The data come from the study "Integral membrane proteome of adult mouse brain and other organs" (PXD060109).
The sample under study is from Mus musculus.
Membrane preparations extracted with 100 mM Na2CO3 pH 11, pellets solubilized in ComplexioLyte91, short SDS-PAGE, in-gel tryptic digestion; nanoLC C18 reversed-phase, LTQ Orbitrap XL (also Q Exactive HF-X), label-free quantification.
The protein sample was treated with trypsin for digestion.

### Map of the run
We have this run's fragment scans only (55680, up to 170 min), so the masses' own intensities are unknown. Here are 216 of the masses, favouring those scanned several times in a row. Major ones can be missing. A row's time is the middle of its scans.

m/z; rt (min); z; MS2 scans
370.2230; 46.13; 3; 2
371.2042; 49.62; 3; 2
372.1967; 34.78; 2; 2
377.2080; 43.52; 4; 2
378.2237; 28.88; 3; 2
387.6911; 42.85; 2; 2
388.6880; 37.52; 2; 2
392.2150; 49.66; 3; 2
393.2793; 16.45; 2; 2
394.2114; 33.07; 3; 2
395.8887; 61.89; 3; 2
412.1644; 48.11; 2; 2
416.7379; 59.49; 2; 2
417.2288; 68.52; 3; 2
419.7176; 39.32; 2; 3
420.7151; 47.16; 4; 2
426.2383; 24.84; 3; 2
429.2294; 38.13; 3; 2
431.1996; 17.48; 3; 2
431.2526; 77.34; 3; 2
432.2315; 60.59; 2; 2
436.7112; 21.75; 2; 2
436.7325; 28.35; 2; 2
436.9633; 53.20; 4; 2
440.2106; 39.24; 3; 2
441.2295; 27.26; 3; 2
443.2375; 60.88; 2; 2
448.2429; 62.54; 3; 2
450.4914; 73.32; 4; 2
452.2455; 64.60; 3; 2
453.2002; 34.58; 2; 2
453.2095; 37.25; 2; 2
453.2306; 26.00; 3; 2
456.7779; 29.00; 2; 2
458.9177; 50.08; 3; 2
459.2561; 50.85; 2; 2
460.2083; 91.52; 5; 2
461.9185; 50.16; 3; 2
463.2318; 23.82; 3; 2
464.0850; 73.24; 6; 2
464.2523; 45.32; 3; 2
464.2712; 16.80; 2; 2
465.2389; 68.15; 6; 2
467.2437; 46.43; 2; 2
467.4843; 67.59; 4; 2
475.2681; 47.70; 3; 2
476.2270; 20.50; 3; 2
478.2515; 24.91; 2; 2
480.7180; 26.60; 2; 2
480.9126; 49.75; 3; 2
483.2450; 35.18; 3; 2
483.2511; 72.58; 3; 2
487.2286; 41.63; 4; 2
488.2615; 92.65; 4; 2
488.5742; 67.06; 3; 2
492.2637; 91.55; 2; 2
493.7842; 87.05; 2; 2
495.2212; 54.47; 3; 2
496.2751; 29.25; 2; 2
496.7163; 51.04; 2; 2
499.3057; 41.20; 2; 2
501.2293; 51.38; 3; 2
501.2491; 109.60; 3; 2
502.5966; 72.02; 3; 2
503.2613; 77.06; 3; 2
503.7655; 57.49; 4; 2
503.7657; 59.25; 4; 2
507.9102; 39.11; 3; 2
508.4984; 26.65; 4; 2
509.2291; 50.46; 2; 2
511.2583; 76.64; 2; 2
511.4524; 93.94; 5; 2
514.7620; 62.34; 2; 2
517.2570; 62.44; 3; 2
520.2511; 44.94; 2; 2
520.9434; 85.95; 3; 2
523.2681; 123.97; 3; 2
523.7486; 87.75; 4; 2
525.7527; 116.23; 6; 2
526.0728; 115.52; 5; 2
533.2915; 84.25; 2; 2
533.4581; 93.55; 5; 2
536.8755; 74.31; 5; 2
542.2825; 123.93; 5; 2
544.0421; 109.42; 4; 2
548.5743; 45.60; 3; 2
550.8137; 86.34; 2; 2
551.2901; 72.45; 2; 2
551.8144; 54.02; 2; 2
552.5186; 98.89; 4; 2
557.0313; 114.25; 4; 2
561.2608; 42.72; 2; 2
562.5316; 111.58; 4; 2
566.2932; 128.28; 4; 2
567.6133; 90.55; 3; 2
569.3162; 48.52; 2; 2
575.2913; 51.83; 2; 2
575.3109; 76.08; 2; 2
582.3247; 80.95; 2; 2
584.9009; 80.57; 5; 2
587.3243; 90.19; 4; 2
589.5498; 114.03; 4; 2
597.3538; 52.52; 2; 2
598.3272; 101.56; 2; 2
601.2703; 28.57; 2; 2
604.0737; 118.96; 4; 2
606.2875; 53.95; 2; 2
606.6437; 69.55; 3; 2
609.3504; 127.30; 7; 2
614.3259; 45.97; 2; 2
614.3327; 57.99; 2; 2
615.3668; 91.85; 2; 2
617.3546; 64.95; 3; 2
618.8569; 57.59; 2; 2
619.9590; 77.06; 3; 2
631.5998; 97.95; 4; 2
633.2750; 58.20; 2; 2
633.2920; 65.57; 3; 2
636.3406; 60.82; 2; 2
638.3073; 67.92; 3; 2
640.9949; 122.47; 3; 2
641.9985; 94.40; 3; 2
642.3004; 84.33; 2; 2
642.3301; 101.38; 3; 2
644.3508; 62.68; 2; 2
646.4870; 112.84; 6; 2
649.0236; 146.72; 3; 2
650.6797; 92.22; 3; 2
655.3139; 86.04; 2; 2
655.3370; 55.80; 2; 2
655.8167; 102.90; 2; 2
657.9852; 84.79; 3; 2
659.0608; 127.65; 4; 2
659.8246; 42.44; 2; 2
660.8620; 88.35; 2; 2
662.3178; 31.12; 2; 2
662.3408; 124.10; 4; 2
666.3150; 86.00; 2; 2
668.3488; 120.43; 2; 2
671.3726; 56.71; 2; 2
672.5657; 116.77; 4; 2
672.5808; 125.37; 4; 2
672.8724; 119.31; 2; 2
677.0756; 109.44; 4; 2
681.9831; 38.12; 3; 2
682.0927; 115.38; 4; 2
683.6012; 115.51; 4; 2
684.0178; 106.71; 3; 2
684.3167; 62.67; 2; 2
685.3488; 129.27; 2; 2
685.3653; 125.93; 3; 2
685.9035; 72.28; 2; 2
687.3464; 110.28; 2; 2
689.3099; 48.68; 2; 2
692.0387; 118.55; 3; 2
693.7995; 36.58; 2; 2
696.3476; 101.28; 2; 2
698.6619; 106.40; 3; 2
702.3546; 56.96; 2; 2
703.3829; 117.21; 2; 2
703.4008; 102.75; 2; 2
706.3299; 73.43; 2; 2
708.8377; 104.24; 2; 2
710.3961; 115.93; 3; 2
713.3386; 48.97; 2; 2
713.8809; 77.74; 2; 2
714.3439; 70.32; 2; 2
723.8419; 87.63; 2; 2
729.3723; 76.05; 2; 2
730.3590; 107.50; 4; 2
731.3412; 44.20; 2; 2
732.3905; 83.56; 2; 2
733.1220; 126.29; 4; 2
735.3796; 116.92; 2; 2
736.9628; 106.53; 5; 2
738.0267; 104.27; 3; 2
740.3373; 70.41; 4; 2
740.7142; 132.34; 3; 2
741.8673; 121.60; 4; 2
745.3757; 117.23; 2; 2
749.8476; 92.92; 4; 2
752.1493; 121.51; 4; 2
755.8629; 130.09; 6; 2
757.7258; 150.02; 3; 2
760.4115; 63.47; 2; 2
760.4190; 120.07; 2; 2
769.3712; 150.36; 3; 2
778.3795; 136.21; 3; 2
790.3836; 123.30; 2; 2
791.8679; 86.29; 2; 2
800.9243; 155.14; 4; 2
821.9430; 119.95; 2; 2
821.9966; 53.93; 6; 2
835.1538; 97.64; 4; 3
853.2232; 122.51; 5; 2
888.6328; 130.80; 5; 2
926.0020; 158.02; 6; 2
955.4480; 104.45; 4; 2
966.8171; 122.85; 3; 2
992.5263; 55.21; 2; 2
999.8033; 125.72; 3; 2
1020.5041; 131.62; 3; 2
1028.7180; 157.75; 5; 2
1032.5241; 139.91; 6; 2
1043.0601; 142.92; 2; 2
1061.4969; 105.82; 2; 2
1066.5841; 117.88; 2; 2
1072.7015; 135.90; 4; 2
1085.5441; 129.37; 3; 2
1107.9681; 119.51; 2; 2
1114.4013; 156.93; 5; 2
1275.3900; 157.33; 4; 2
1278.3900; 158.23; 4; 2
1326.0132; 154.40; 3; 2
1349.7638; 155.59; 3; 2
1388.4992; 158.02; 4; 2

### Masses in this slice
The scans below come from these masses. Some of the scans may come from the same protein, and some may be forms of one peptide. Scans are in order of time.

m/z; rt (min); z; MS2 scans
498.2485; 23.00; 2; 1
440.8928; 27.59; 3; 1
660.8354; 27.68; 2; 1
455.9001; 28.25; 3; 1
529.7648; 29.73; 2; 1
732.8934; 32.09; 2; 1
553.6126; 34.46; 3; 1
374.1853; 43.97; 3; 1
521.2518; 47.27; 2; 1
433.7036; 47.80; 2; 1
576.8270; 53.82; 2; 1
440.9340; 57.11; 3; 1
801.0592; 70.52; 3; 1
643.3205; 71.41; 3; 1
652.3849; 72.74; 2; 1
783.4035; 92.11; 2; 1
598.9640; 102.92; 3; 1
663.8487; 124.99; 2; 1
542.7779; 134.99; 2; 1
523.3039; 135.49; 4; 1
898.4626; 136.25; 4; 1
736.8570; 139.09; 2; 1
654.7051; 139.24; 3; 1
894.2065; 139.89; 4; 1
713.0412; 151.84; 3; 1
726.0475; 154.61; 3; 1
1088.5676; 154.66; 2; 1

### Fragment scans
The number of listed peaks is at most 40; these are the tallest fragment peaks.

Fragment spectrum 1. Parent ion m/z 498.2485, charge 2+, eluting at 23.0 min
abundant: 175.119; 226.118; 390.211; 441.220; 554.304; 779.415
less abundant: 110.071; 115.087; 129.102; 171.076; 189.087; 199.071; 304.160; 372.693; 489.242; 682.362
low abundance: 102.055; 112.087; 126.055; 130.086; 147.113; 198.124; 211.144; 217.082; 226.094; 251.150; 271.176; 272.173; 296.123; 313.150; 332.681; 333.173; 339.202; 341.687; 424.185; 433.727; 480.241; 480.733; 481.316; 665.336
Fragment assignments: 175.119 (y1); 304.160 (y2); 441.220 (y3); 554.304 (y4); 682.362 (y5); 341.687 (y5 2+); 779.415 (y6); 390.211 (y6 2+); 433.727 (y7 2+); 217.082 (b2); 665.336 (y5-NH3); 332.681 (y5-H2O 2+); 333.173 (y5-NH3 2+); 199.071 (b2-H2O); 296.123 (b3-H2O); 424.185 (b4-H2O); 102.055 (a1); 189.087 (a2); 489.242 (precursor-H2O 2+); 198.124 (int PQ-CO); 226.118 (int PQ); 251.150 (int LH); 313.150 (int SPQ); 339.202 (int PQL); 110.071 (immonium H); 112.087 (immonium R-NH3)
Candidate peptides: {"ESPQLHER": "secure"}
From: Junctophilin-2 (Jph2, Q9ET78)

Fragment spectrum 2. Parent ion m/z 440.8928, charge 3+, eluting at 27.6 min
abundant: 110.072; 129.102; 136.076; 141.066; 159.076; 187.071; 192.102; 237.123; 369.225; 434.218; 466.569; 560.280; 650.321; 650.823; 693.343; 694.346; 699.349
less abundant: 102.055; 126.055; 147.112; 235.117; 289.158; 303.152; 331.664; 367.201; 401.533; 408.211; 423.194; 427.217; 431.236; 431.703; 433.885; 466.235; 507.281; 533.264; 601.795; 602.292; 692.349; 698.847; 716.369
Fragment assignments: 431.236 (y4); 560.280 (y5); 716.369 (y7); 427.217 (y8 2+); 303.152 (b5 2+); 331.664 (b6 2+); 699.349 (y7-NH3); 102.055 (immonium E); 110.072 (immonium H)
Candidate peptides: {"(pyro)-QKVEHGVEGAQR": "probable"}
From: Junctophilin-2 (Jph2, Q9ET78)

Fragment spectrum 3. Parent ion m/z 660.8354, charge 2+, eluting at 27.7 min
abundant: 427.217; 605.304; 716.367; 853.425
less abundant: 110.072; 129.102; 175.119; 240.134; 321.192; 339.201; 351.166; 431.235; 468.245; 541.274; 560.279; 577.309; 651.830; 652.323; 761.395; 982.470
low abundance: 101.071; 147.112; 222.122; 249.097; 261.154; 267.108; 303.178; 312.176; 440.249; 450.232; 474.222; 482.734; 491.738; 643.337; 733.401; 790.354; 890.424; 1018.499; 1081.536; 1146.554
Same neutral mass as scan 2, in a different charge state and at about the same time. Recurring here: that scan's y4, y5, y7 and y8 2+.
Fragment assignments: 175.119 (y1); 303.178 (y2); 431.235 (y4); 560.279 (y5); 716.367 (y7); 853.425 (y8); 427.217 (y8 2+); 982.470 (y9); 491.738 (y9 2+); 1081.536 (y10); 541.274 (y10 2+); 240.134 (b2); 339.201 (b3); 468.245 (b4); 605.304 (b5); 761.395 (b7); 1018.499 (b10); 1146.554 (b11); 482.734 (y9-H2O 2+); 222.122 (b2-H2O); 321.192 (b3-H2O); 450.232 (b4-H2O); 440.249 (a4); 577.309 (a5); 733.401 (a7); 651.830 (precursor-H2O 2+); 652.323 (precursor-NH3 2+); 249.097 (int EH-H2O); 267.108 (int EH); 101.071 (immonium Q); 110.072 (immonium H)
Candidate peptides: {"(pyro)-QKVEHGVEGAQR": "secure"}
From: Junctophilin-2 (Jph2, Q9ET78)

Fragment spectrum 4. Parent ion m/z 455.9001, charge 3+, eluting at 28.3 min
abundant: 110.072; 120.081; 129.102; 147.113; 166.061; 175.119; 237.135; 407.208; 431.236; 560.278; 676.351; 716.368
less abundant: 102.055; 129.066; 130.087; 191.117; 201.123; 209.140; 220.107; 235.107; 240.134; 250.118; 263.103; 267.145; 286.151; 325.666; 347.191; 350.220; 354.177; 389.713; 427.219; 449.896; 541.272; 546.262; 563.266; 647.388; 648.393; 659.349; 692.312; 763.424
Compared with scan 2, the neutral mass is about 45.02 Da heavier. The peaks in common include that scan's y4, y5, y7 and y8 2+. Moved by the same mass, divided by the ion's charge: that scan's b5 2+ to 325.666, b6 2+ to 354.177.
Fragment assignments: 175.119 (y1); 431.236 (y4); 560.278 (y5); 659.349 (y6); 716.368 (y7); 427.219 (y8 2+); 541.272 (y10 2+); 325.666 (b5 2+); 354.177 (b6 2+); 286.151 (y2-NH3); 267.145 (b2-H2O); 129.066 (a1); 449.896 (precursor-H2O 3+); 102.055 (immonium E); 110.072 (immonium H)
Candidate peptides: {"(fo)-QKVEHGVEGAQR": "favoured", "QK(fo)VEHGVEGAQR": "outside chance"}
Positional isomers that this scan does not fully resolve.
From: Junctophilin-2 (Jph2, Q9ET78)

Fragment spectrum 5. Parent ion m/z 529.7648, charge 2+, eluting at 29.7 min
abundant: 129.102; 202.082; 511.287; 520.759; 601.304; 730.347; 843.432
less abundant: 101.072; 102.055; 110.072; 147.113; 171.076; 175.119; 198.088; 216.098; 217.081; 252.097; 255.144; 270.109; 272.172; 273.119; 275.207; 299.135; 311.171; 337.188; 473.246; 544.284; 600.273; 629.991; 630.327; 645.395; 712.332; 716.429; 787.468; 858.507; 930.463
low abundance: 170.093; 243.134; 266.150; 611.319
Fragment assignments: 175.119 (y1); 272.172 (y2); 473.246 (y4); 544.284 (y5); 601.304 (y6); 730.347 (y7); 843.432 (y8); 930.463 (y9); 216.098 (b2); 255.144 (y2-NH3); 712.332 (y7-H2O); 198.088 (b2-H2O); 311.171 (b3-H2O); 101.072 (a1); 520.759 (precursor-H2O 2+); 243.134 (int LE); 299.135 (int SNP); 102.055 (immonium E)
Candidate peptides: {"QSLEGASNPR": "secure"}
From: A-kinase anchor protein 1, mitochondrial (Akap1, O08715)
Another precursor seems to contribute: SNAAAAALDKK/2 at m/z 530.29, with 147.113 (y1); 202.082 (b2); 273.119 (b3); 275.207 (y2); 645.395 (y6); 716.429 (y7); 787.468 (y8); 858.507 (y9)

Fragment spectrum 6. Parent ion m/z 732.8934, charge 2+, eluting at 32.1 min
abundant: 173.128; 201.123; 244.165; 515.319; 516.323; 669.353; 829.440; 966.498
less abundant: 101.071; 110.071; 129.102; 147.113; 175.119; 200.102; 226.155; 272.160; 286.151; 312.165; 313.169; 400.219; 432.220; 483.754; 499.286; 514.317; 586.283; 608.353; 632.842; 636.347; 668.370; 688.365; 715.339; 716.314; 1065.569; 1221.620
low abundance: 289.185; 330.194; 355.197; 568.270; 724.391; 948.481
Fragment assignments: 147.113 (y1); 244.165 (y2); 829.440 (y8); 966.498 (y9); 483.754 (y9 2+); 1065.569 (y10); 201.123 (b2); 272.160 (b3); 400.219 (b4); 499.286 (b5); 636.347 (b6); 1221.620 (b12); 129.102 (y1-H2O); 226.155 (y2-H2O); 355.197 (y3-NH3); 948.481 (y9-H2O); 173.128 (a2); 608.353 (a6); 200.102 (int AQ); 586.283 (int PTSATQ); 101.071 (immonium Q); 110.071 (immonium H)
Candidate peptides: {"TVAQVHPTSATQPK": "secure"}
From: A-kinase anchor protein 1, mitochondrial (Akap1, O08715)

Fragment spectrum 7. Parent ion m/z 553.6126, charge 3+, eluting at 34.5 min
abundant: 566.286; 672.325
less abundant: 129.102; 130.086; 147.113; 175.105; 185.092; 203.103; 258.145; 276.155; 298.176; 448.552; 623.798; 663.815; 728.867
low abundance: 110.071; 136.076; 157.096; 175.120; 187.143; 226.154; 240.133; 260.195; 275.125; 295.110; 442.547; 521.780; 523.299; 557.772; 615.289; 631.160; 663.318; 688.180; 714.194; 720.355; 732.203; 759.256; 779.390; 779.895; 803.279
Fragment assignments: 175.120 (y1); 523.299 (y4); 566.286 (y9 2+); 623.798 (y10 2+); 672.325 (y11 2+); 448.552 (y11 3+); 728.867 (y12 2+); 779.390 (y13 2+); 203.103 (b2); 557.772 (y9-NH3 2+); 615.289 (y10-NH3 2+); 663.318 (y11-H2O 2+); 663.815 (y11-NH3 2+); 720.355 (y12-NH3 2+); 185.092 (b2-H2O); 298.176 (b3-H2O); 175.105 (a2); 110.071 (immonium H); 136.076 (immonium Y); 779.895 (y13 2+ isotope)
Candidate peptides: {"TTLPDGHREEGKYR": "secure"}
From: Junctophilin-2 (Jph2, Q9ET78)

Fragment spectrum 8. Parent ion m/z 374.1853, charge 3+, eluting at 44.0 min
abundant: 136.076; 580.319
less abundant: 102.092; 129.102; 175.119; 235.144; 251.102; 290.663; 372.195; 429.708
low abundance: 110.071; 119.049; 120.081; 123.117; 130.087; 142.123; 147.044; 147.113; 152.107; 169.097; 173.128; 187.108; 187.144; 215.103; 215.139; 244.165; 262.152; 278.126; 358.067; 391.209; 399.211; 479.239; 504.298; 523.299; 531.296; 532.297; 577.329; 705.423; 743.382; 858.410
Fragment assignments: 175.119 (y1); 523.299 (y4); 262.152 (y4 2+); 580.319 (y5); 290.663 (y5 2+); 743.382 (y6); 372.195 (y6 2+); 858.410 (y7); 429.708 (y7 2+); 479.239 (y8 2+); 235.144 (a2); 187.108 (int VD-CO); 215.103 (int VD); 136.076 (immonium Y)
Candidate peptides: {"YVDYGGYKR": "secure"}
From: A-kinase anchor protein 1, mitochondrial (Akap1, O08715)

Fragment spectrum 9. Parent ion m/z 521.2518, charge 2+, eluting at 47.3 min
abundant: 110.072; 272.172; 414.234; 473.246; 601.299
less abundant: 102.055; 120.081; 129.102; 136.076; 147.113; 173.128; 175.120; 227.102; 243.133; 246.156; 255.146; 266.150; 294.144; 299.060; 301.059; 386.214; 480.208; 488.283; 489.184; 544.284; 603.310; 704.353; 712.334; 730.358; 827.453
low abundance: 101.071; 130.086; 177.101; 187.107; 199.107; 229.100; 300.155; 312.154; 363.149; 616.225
Compared with scan 5, this peptide measures about 17.03 Da lighter. Shared peaks include that scan's y1, y2, y4, y5, y6 and y7.
Fragment assignments: 175.120 (y1); 272.172 (y2); 386.214 (y3); 473.246 (y4); 544.284 (y5); 601.299 (y6); 730.358 (y7); 312.154 (b3); 255.146 (y2-NH3); 712.334 (y7-H2O); 294.144 (b3-H2O); 480.208 (b5-H2O); 243.133 (int LE); 300.155 (int LEG); 101.071 (immonium Q); 102.055 (immonium E)
Candidate peptides: {"(pyro)-QSLEGASNPR": "secure"}
From: A-kinase anchor protein 1, mitochondrial (Akap1, O08715)

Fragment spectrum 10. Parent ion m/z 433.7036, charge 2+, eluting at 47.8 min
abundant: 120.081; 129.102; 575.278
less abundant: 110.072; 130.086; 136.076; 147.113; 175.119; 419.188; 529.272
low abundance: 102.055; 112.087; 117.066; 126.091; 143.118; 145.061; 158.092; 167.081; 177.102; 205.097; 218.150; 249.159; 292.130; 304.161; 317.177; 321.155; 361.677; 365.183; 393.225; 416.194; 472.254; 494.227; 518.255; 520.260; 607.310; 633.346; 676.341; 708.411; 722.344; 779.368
Fragment assignments: 175.119 (y1); 304.161 (y2); 419.188 (y3); 518.255 (y4); 575.278 (y5); 722.344 (y6); 361.677 (y6 2+); 779.368 (y7); 145.061 (b2); 292.130 (b3); 158.092 (y1-NH3); 117.066 (a2); 177.102 (int GF-CO); 205.097 (int GF); 102.055 (immonium E); 112.087 (immonium R-NH3); 120.081 (immonium F)
Candidate peptides: {"SGFGVS(fo)ER": "probable"}
From: Junctophilin-2 (Jph2, Q9ET78)

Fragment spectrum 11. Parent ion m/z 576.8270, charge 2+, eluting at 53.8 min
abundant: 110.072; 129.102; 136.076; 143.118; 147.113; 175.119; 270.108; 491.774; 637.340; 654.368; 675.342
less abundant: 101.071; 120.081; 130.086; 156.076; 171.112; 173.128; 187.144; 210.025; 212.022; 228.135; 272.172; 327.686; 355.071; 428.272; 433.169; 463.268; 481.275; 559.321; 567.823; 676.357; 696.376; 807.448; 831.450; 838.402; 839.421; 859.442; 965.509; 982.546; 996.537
Fragment assignments: 175.119 (y1); 272.172 (y2); 428.272 (y3); 654.368 (y5); 327.686 (y5 2+); 463.268 (y8 2+); 982.546 (y9); 491.774 (y9 2+); 171.112 (b2); 228.135 (b3); 637.340 (y5-NH3); 807.448 (y7-NH3); 965.509 (y9-NH3); 481.275 (b6-H2O); 143.118 (a2); 567.823 (precursor-H2O 2+)
Candidate peptides: {"GLGTGLPERPR": "secure"}
From: Junctophilin-2 (Jph2, Q9ET78)

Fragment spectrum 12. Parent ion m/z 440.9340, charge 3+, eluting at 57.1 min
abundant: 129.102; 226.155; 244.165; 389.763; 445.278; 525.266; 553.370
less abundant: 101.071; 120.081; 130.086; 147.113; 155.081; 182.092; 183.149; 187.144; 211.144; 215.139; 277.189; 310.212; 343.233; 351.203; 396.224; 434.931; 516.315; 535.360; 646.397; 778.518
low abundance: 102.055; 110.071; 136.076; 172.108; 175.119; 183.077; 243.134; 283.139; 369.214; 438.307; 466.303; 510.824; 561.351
Fragment assignments: 147.113 (y1); 244.165 (y2); 343.233 (y3); 553.370 (y5); 277.189 (y5 2+); 778.518 (y7); 389.763 (y7 2+); 510.824 (y9 2+); 561.351 (y10 2+); 129.102 (y1-H2O); 130.086 (y1-NH3); 226.155 (y2-H2O); 438.307 (y4-H2O); 445.278 (y8-H2O 2+); 182.092 (b2-H2O); 183.077 (b2-NH3); 283.139 (b3-H2O); 396.224 (b4-H2O); 525.266 (b5-H2O); 101.071 (a1); 172.108 (a2); 434.931 (precursor-H2O 3+); 183.149 (int PI-CO); 187.144 (int TL-CO); 211.144 (int PI); 215.139 (int TL); 243.134 (int LE); 310.212 (int PIV); 535.360 (int PKPIV); 102.055 (immonium E)
Candidate peptides: {"QATLEPKPIVPK": "secure"}
From: Junctophilin-2 (Jph2, Q9ET78)

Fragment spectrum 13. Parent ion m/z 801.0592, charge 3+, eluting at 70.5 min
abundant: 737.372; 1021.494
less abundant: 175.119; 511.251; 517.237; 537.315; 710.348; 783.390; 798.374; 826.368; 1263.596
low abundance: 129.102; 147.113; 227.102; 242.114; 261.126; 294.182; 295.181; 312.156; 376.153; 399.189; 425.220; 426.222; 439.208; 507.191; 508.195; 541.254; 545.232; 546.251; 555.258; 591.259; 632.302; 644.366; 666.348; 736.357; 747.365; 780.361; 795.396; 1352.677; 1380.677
Fragment assignments: 175.119 (y1); 537.315 (y5); 795.396 (y7); 1021.494 (y9); 511.251 (y9 2+); 517.237 (b5); 798.374 (b8); 555.258 (b11 2+); 1380.677 (b14); 780.361 (b8-H2O); 439.208 (b9-H2O 2+); 1263.596 (b13-H2O); 632.302 (b13-H2O 2+); 1352.677 (a14); 227.102 (int PE); 312.156 (int PVS(fo)); 399.189 (int SPVS(fo))
Candidate peptides: {"RSDSAPPSPVS(fo)ATVPEEEPPAPR": "outside chance", "RSDSAPPSPVSAT(fo)VPEEEPPAPR": "outside chance"}
Positional isomers that this scan does not fully resolve.
From: Junctophilin-2 (Jph2, Q9ET78), if the peptide is right

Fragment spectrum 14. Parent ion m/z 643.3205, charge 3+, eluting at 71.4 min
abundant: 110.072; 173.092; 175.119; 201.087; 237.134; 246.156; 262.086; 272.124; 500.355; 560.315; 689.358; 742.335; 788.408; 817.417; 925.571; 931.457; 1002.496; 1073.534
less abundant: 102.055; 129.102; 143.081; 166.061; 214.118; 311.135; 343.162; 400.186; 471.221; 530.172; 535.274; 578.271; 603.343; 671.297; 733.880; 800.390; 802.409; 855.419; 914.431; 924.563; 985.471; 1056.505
Fragment assignments: 175.119 (y1); 246.156 (y2); 560.315 (y5); 689.358 (y6); 817.417 (y7); 931.457 (y8); 1002.496 (y9); 1073.534 (y10); 201.087 (b2); 272.124 (b3); 343.162 (b4); 671.297 (b7); 742.335 (b8); 855.419 (b9); 800.390 (y7-NH3); 914.431 (y8-NH3); 985.471 (y9-NH3); 1056.505 (y10-NH3); 173.092 (a2); 143.081 (int AA); 102.055 (immonium E)
Candidate peptides: {"AEAAEQAALAANQESNIAR": "secure"}
From: Junctophilin-2 (Jph2, Q9ET78)

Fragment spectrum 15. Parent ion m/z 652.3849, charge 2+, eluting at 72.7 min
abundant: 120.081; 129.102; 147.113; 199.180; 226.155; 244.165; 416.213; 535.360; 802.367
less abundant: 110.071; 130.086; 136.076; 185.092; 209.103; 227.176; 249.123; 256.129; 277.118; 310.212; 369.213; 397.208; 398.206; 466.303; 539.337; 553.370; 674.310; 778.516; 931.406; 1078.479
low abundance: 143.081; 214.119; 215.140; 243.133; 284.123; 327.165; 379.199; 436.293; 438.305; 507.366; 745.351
Compared with scan 12, the neutral mass is about 17.02 Da lighter. Recurring here: that scan's y1, y2, y5 and y7.
Fragment assignments: 147.113 (y1); 244.165 (y2); 553.370 (y5); 778.516 (y7); 284.123 (b3); 397.208 (b4); 129.102 (y1-H2O); 130.086 (y1-NH3); 226.155 (y2-H2O); 438.305 (y4-H2O); 379.199 (b4-H2O); 416.213 (b8-NH3 2+); 256.129 (a3); 369.213 (a4); 310.212 (int PIV); 436.293 (int PKPI); 535.360 (int PKPIV)
Candidate peptides: {"(pyro)-QATLEPKPIVPK": "secure"}
From: Junctophilin-2 (Jph2, Q9ET78)

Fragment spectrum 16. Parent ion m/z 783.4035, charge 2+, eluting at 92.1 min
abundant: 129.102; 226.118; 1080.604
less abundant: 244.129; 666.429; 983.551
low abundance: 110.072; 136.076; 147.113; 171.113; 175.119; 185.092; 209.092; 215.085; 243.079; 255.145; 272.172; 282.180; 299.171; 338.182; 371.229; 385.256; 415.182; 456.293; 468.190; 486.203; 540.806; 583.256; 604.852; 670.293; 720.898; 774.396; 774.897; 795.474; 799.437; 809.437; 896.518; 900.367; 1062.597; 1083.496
Fragment assignments: 175.119 (y1); 272.172 (y2); 385.256 (y3); 456.293 (y4); 666.429 (y6); 795.474 (y7); 896.518 (y8); 983.551 (y9); 1080.604 (y10); 540.806 (y10 2+); 604.852 (y11 2+); 243.079 (b2); 486.203 (b4); 583.256 (b5); 670.293 (b6); 900.367 (b8); 255.145 (y2-NH3); 1062.597 (y10-H2O); 468.190 (b4-H2O); 215.085 (a2); 774.396 (precursor-H2O 2+); 774.897 (precursor-NH3 2+); 185.092 (int PS); 244.129 (int DK); 282.180 (int PLA); 415.182 (int PSTE)
Candidate peptides: {"C(pyrocam)VDKPSTEPLALPR": "favoured"}
From: A-kinase anchor protein 1, mitochondrial (Akap1, O08715), if the peptide is right

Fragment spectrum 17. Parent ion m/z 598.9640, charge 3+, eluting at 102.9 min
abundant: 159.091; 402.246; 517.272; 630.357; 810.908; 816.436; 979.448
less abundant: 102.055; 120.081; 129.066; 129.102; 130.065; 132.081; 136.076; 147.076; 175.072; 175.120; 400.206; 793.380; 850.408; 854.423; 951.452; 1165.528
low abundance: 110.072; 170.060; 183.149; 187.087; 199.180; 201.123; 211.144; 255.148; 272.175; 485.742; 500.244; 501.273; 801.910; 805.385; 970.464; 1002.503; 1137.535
Fragment assignments: 175.120 (y1); 402.246 (y3); 517.272 (y4); 630.357 (y5); 816.436 (y6); 1002.503 (y8); 810.908 (y13 2+); 854.423 (y14 2+); 175.072 (b2); 501.273 (b5); 793.380 (b7); 850.408 (b8); 979.448 (b9); 1165.528 (b10); 500.244 (y4-NH3); 400.206 (y6-NH3 2+); 801.910 (y13-H2O 2+); 147.076 (a2); 951.452 (a9); 1137.535 (a10); 102.055 (immonium E); 136.076 (immonium Y); 159.091 (immonium W)
Candidate peptides: {"SSGLRYEGEWLDNLR": "secure"}
From: Junctophilin-2 (Jph2, Q9ET78)

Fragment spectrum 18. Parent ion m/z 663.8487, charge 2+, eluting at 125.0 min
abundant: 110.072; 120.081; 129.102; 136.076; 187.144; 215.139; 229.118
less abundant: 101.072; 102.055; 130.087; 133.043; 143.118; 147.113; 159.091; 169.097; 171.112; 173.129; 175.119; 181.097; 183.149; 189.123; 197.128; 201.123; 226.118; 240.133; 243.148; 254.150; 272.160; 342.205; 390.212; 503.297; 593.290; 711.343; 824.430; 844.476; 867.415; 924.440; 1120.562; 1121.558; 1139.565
Fragment assignments: 189.123 (y2); 243.148 (b2); 390.212 (b3); 503.297 (b4); 867.415 (b7); 924.440 (b8); 171.112 (y2-H2O); 272.160 (y3-H2O); 226.118 (b2-NH3); 1120.562 (b10-H2O); 120.081 (immonium F); 133.043 (immonium C(cam))
Candidate peptides: {"NKFLC(cam)GFGLTIG": "secure"}
From: Mitochondrial import receptor subunit TOM40 homolog (Tomm40, Q9QYA2)

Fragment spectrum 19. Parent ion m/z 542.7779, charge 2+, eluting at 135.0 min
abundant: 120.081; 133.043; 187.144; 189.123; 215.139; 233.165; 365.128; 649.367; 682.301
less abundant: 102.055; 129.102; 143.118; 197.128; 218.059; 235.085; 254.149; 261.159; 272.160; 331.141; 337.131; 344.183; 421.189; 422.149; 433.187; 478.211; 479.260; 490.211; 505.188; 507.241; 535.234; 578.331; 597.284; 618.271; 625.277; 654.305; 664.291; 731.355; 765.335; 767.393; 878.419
Relative to scan 18, this peptide measures about 242.14 Da lighter. Shared peaks include scan 18's y2. Moved by the same mass: scan 18's b4 to 261.159 (b2 here), b7 to 625.277 (b5 here), b8 to 682.301 (b6 here).
Fragment assignments: 189.123 (y2); 261.159 (b2); 421.189 (b3); 478.211 (b4); 625.277 (b5); 682.301 (b6); 272.160 (y3-H2O); 664.291 (b6-H2O); 878.419 (b8-H2O); 233.165 (a2); 597.284 (a5); 654.305 (a6); 331.141 (int LC(cam)G); 365.128 (int C(cam)GF); 422.149 (int C(cam)GFG); 120.081 (immonium F); 133.043 (immonium C(cam))
Candidate peptides: {"FLC(cam)GFGLTIG": "secure"}
From: Mitochondrial import receptor subunit TOM40 homolog (Tomm40, Q9QYA2)

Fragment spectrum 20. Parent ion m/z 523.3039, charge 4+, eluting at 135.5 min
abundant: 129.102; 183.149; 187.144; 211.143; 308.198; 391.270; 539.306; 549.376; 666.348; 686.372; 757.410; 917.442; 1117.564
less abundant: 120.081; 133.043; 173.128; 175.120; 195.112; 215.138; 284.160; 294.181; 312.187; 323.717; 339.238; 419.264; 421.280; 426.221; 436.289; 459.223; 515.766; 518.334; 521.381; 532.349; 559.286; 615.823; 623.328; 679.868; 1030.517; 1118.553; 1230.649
Fragment assignments: 175.120 (y1); 426.221 (y3); 539.306 (y4); 686.372 (y5); 757.410 (y6); 917.442 (y7); 459.223 (y7 2+); 1030.517 (y8); 515.766 (y8 2+); 1117.564 (y9); 559.286 (y9 2+); 1230.649 (y10); 615.823 (y10 2+); 666.348 (y11 2+); 339.238 (b3); 436.289 (b4); 549.376 (b5); 323.717 (b6 2+); 419.264 (b4-NH3); 532.349 (b5-NH3); 521.381 (a5); 183.149 (int LP-CO); 187.144 (int LT-CO); 195.112 (int PP); 211.143 (int LP); 215.138 (int LT); 308.198 (int LPP); 421.280 (int LPPL); 518.334 (int PPLPL); 120.081 (immonium F); 133.043 (immonium C(cam))
Candidate peptides: {"KLPPLPLTLSLC(cam)AFLNHR": "secure"}
From: Mitochondrial import receptor subunit TOM40 homolog (Tomm40, Q9QYA2)

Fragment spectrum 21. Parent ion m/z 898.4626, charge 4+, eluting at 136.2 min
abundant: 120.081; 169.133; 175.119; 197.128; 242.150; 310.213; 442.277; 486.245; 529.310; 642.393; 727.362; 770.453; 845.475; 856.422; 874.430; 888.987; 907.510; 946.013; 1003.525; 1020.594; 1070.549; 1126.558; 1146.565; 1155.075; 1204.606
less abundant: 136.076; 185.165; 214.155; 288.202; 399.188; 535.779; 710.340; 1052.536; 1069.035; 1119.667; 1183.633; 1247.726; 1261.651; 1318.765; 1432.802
Fragment assignments: 175.119 (y1); 288.202 (y2); 442.277 (y4); 529.310 (y5); 642.393 (y6); 770.453 (y7); 907.510 (y8); 1020.594 (y9); 1119.667 (y10); 1247.726 (y11); 1318.765 (y12); 1432.802 (y13); 845.475 (y16 2+); 888.987 (y17 2+); 946.013 (y18 2+); 1003.525 (y19 2+); 1069.035 (y20 2+); 1126.558 (y21 2+); 1155.075 (y22 2+); 1204.606 (y23 2+); 242.150 (b2); 727.362 (b7); 874.430 (b8); 1070.549 (b10); 1183.633 (b11); 1146.565 (y22-NH3 2+); 710.340 (b7-NH3); 856.422 (b8-H2O); 1052.536 (b10-H2O); 214.155 (a2); 169.133 (int PV-CO); 197.128 (int PV); 310.213 (int PVL); 399.188 (int PTEA); 120.081 (immonium F)
Candidate peptides: {"QLSPTEAFPVLVGDMDNSGSLNAQVIHQLSPGLR": "secure"}
From: Mitochondrial import receptor subunit TOM40 homolog (Tomm40, Q9QYA2)

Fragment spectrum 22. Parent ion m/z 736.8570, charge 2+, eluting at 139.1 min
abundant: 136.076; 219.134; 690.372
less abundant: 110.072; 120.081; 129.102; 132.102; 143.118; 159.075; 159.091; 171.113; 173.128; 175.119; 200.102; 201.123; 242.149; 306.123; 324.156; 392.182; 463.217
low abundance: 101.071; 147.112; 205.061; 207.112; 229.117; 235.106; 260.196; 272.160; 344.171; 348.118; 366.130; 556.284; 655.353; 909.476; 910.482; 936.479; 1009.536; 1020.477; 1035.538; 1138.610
Fragment assignments: 132.102 (y1); 219.134 (y2); 171.113 (b2); 242.149 (b3); 556.284 (b5); 655.353 (b6); 1020.477 (b9); 201.123 (y2-H2O); 272.160 (y3-H2O); 143.118 (a2); 159.075 (int AS); 200.102 (int AQ); 207.112 (int YA-CO); 235.106 (int YA); 348.118 (int DSY-H2O); 366.130 (int DSY); 101.071 (immonium Q); 136.076 (immonium Y); 159.091 (immonium W)
Candidate peptides: {"GLAQWVDSYYASL": "secure"}
From: A-kinase anchor protein 1, mitochondrial (Akap1, O08715)

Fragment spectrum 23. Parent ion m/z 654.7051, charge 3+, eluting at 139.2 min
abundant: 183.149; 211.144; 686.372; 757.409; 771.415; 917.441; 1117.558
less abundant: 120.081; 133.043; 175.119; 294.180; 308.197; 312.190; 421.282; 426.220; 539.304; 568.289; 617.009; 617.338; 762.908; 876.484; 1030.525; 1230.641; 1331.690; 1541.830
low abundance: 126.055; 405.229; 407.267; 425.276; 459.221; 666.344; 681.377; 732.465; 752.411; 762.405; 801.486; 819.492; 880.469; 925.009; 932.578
Compared with scan 20, this peptide measures about 128.09 Da lighter. Recurring here: that scan's y5, y6, y7, y7 2+, y8, y9, y10 and y11 2+. Shifted by that mass: scan 20's b3 to 211.144 (b2 here), b4 to 308.197 (b3 here), b5 to 421.282 (b4 here).
Fragment assignments: 175.119 (y1); 426.220 (y3); 539.304 (y4); 686.372 (y5); 757.409 (y6); 917.441 (y7); 459.221 (y7 2+); 1030.525 (y8); 1117.558 (y9); 1230.641 (y10); 1331.690 (y11); 666.344 (y11 2+); 1541.830 (y13); 771.415 (y13 2+); 876.484 (y15 2+); 925.009 (y16 2+); 617.009 (y16 3+); 211.144 (b2); 308.197 (b3); 421.282 (b4); 732.465 (b7); 932.578 (b9); 762.405 (y13-H2O 2+); 762.908 (y13-NH3 2+); 183.149 (a2); 294.180 (int PLT-H2O); 312.190 (int PLT); 425.276 (int LPLT); 120.081 (immonium F); 133.043 (immonium C(cam)); 617.338 (y16 3+ isotope)
Candidate peptides: {"LPPLPLTLSLC(cam)AFLNHR": "secure"}
From: Mitochondrial import receptor subunit TOM40 homolog (Tomm40, Q9QYA2)

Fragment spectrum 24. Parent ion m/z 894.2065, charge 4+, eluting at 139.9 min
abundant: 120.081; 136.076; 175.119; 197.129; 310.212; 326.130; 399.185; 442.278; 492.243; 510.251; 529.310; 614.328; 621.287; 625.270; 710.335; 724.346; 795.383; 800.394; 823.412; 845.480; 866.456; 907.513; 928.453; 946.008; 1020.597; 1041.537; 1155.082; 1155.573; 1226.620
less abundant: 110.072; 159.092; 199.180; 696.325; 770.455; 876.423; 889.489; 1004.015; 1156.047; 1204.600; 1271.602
Relative to scan 21, this peptide measures about 17.02 Da lighter. Recurring here: scan 21's y5, y7, y8, y9, y16 2+, y18 2+, y22 2+ and y23 2+. Moved by the same mass: that scan's b7 to 710.335.
Fragment assignments: 175.119 (y1); 442.278 (y4); 529.310 (y5); 770.455 (y7); 907.513 (y8); 1020.597 (y9); 845.480 (y16 2+); 946.008 (y18 2+); 1155.082 (y22 2+); 1204.600 (y23 2+); 510.251 (b5); 710.335 (b7); 889.489 (y8-H2O); 492.243 (b5-H2O); 621.287 (b6-H2O); 197.129 (a2); 310.212 (int PVL); 110.072 (immonium H); 120.081 (immonium F); 1155.573 (y22 2+ isotope)
Candidate peptides: {"(pyro)-QLSPTEAFPVLVGDMDNSGSLNAQVIHQLSPGLR": "probable"}
From: Mitochondrial import receptor subunit TOM40 homolog (Tomm40, Q9QYA2)

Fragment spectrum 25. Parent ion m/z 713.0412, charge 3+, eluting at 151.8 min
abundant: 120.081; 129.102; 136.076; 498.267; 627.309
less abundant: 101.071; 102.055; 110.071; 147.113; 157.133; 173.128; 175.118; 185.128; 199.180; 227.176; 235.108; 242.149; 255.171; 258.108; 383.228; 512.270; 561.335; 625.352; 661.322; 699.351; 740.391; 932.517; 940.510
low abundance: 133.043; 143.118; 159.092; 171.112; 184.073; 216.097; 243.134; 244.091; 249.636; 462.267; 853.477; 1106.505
Fragment assignments: 175.118 (y1); 498.267 (y4); 249.636 (y4 2+); 627.309 (y5); 740.391 (y6); 853.477 (y7); 940.510 (y8); 255.171 (b2); 383.228 (b3); 512.270 (b4); 625.352 (b5); 227.176 (a2); 216.097 (int EN-CO); 242.149 (int LQ); 243.134 (int EI); 244.091 (int EN); 258.108 (int QE); 101.071 (immonium Q); 102.055 (immonium E)
Candidate peptides: {"(fo)-LLQEILENSESLLEPPER": "probable"}
From: Junctophilin-2 (Jph2, Q9ET78)

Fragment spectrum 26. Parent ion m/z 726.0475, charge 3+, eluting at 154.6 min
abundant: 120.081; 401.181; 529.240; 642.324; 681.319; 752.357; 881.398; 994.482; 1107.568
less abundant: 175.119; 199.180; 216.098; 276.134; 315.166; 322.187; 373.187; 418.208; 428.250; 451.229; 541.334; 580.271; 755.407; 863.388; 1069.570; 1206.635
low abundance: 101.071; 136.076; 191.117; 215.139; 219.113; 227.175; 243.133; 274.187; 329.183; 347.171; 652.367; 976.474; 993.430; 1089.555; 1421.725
Fragment assignments: 175.119 (y1); 322.187 (y2); 451.229 (y3); 580.271 (y4); 681.319 (y5); 752.357 (y6); 881.398 (y7); 994.482 (y8); 1107.568 (y9); 1206.635 (y10); 1421.725 (y12); 401.181 (b4); 529.240 (b5); 642.324 (b6); 755.407 (b7); 1069.570 (b10); 863.388 (y7-H2O); 976.474 (y8-H2O); 1089.555 (y9-H2O); 373.187 (a4); 191.117 (int AF-CO); 199.180 (int LI-CO); 215.139 (int LE-CO); 216.098 (int SQ); 219.113 (int AF); 227.175 (int LI); 243.133 (int LE); 276.134 (int FQ); 315.166 (int SQV); 329.183 (int ISQ); 347.171 (int AFQ); 418.208 (int AAFQ); 428.250 (int ISQV); 101.071 (immonium Q); 120.081 (immonium F)
Candidate peptides: {"(pyro)-QAAFQLISQVILEATEEFR": "secure"}
From: A-kinase anchor protein 1, mitochondrial (Akap1, O08715)

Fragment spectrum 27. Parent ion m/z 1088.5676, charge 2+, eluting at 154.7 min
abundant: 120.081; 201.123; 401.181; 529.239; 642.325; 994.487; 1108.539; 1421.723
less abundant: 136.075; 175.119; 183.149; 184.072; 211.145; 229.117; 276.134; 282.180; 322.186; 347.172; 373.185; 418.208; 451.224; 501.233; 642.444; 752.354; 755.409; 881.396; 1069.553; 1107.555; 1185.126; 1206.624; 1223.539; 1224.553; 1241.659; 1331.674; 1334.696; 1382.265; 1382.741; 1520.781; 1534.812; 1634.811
Same neutral mass as scan 26, at another charge and at about the same time. Shared peaks include scan 26's y2, y3, y6, y7, y8, y9, y10 and y12.
Fragment assignments: 175.119 (y1); 322.186 (y2); 451.224 (y3); 752.354 (y6); 881.396 (y7); 994.487 (y8); 1107.555 (y9); 1206.624 (y10); 1334.696 (y11); 1421.723 (y12); 1534.812 (y13); 401.181 (b4); 529.239 (b5); 642.325 (b6); 755.409 (b7); 1069.553 (b10); 373.185 (a4); 201.123 (int IS); 276.134 (int FQ); 347.172 (int AFQ); 418.208 (int AAFQ); 120.081 (immonium F)
Candidate peptides: {"(pyro)-QAAFQLISQVILEATEEFR": "secure"}
From: A-kinase anchor protein 1, mitochondrial (Akap1, O08715)

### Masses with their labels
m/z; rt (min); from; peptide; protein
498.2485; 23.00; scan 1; ESPQLHER; Jph2
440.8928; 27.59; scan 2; (pyro)-QKVEHGVEGAQR; Jph2
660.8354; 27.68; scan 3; (pyro)-QKVEHGVEGAQR; Jph2
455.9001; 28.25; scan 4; (fo)-QKVEHGVEGAQR (site uncertain); Jph2
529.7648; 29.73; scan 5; QSLEGASNPR; Akap1
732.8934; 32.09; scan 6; TVAQVHPTSATQPK; Akap1
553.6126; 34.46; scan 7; TTLPDGHREEGKYR; Jph2
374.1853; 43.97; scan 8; YVDYGGYKR; Akap1
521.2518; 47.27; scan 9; (pyro)-QSLEGASNPR; Akap1
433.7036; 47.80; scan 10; SGFGVS(fo)ER; Jph2
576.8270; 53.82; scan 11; GLGTGLPERPR; Jph2
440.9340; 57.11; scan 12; QATLEPKPIVPK; Jph2
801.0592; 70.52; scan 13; RSDSAPPSPVS(fo)ATVPEEEPPAPR (only a guess); Jph2, if the peptide is right
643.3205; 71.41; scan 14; AEAAEQAALAANQESNIAR; Jph2
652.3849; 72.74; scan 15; (pyro)-QATLEPKPIVPK; Jph2
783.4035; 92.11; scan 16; C(pyrocam)VDKPSTEPLALPR (uncertain); Akap1, if the peptide is right
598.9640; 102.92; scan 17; SSGLRYEGEWLDNLR; Jph2
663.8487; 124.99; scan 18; NKFLC(cam)GFGLTIG; Tomm40
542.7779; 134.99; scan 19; FLC(cam)GFGLTIG; Tomm40
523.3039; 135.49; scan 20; KLPPLPLTLSLC(cam)AFLNHR; Tomm40
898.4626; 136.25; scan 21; QLSPTEAFPVLVGDMDNSGSLNAQVIHQLSPGLR; Tomm40
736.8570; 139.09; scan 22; GLAQWVDSYYASL; Akap1
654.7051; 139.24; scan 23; LPPLPLTLSLC(cam)AFLNHR; Tomm40
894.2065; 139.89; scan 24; (pyro)-QLSPTEAFPVLVGDMDNSGSLNAQVIHQLSPGLR; Tomm40
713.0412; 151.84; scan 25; (fo)-LLQEILENSESLLEPPER; Jph2
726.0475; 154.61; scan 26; (pyro)-QAAFQLISQVILEATEEFR; Akap1
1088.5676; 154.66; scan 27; (pyro)-QAAFQLISQVILEATEEFR; Akap1

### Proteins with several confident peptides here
- Scans 1, 2, 3, 4, 7, 10, 11, 12, 14, 15, 17 and 25: 9 peptides of Junctophilin-2 (Jph2, Q9ET78). These scans cover residues 295-317, 323-336, 358-369, 392-410, 432-468 and 619-630 of its 696 residues. Scan 13 may belong here too.
- Scans 5, 6, 8, 9, 22, 26 and 27: 5 peptides of A-kinase anchor protein 1, mitochondrial (Akap1, O08715). These scans cover residues 308-326, 333-346, 427-436, 747-755 and 845-857 of its 857 residues. Scan 16 may belong here too.
- Scans 18, 19, 20, 21, 23 and 24: 5 peptides of Mitochondrial import receptor subunit TOM40 homolog (Tomm40, Q9QYA2). These scans cover residues 140-173, 331-348 and 350-361 of its 361 residues.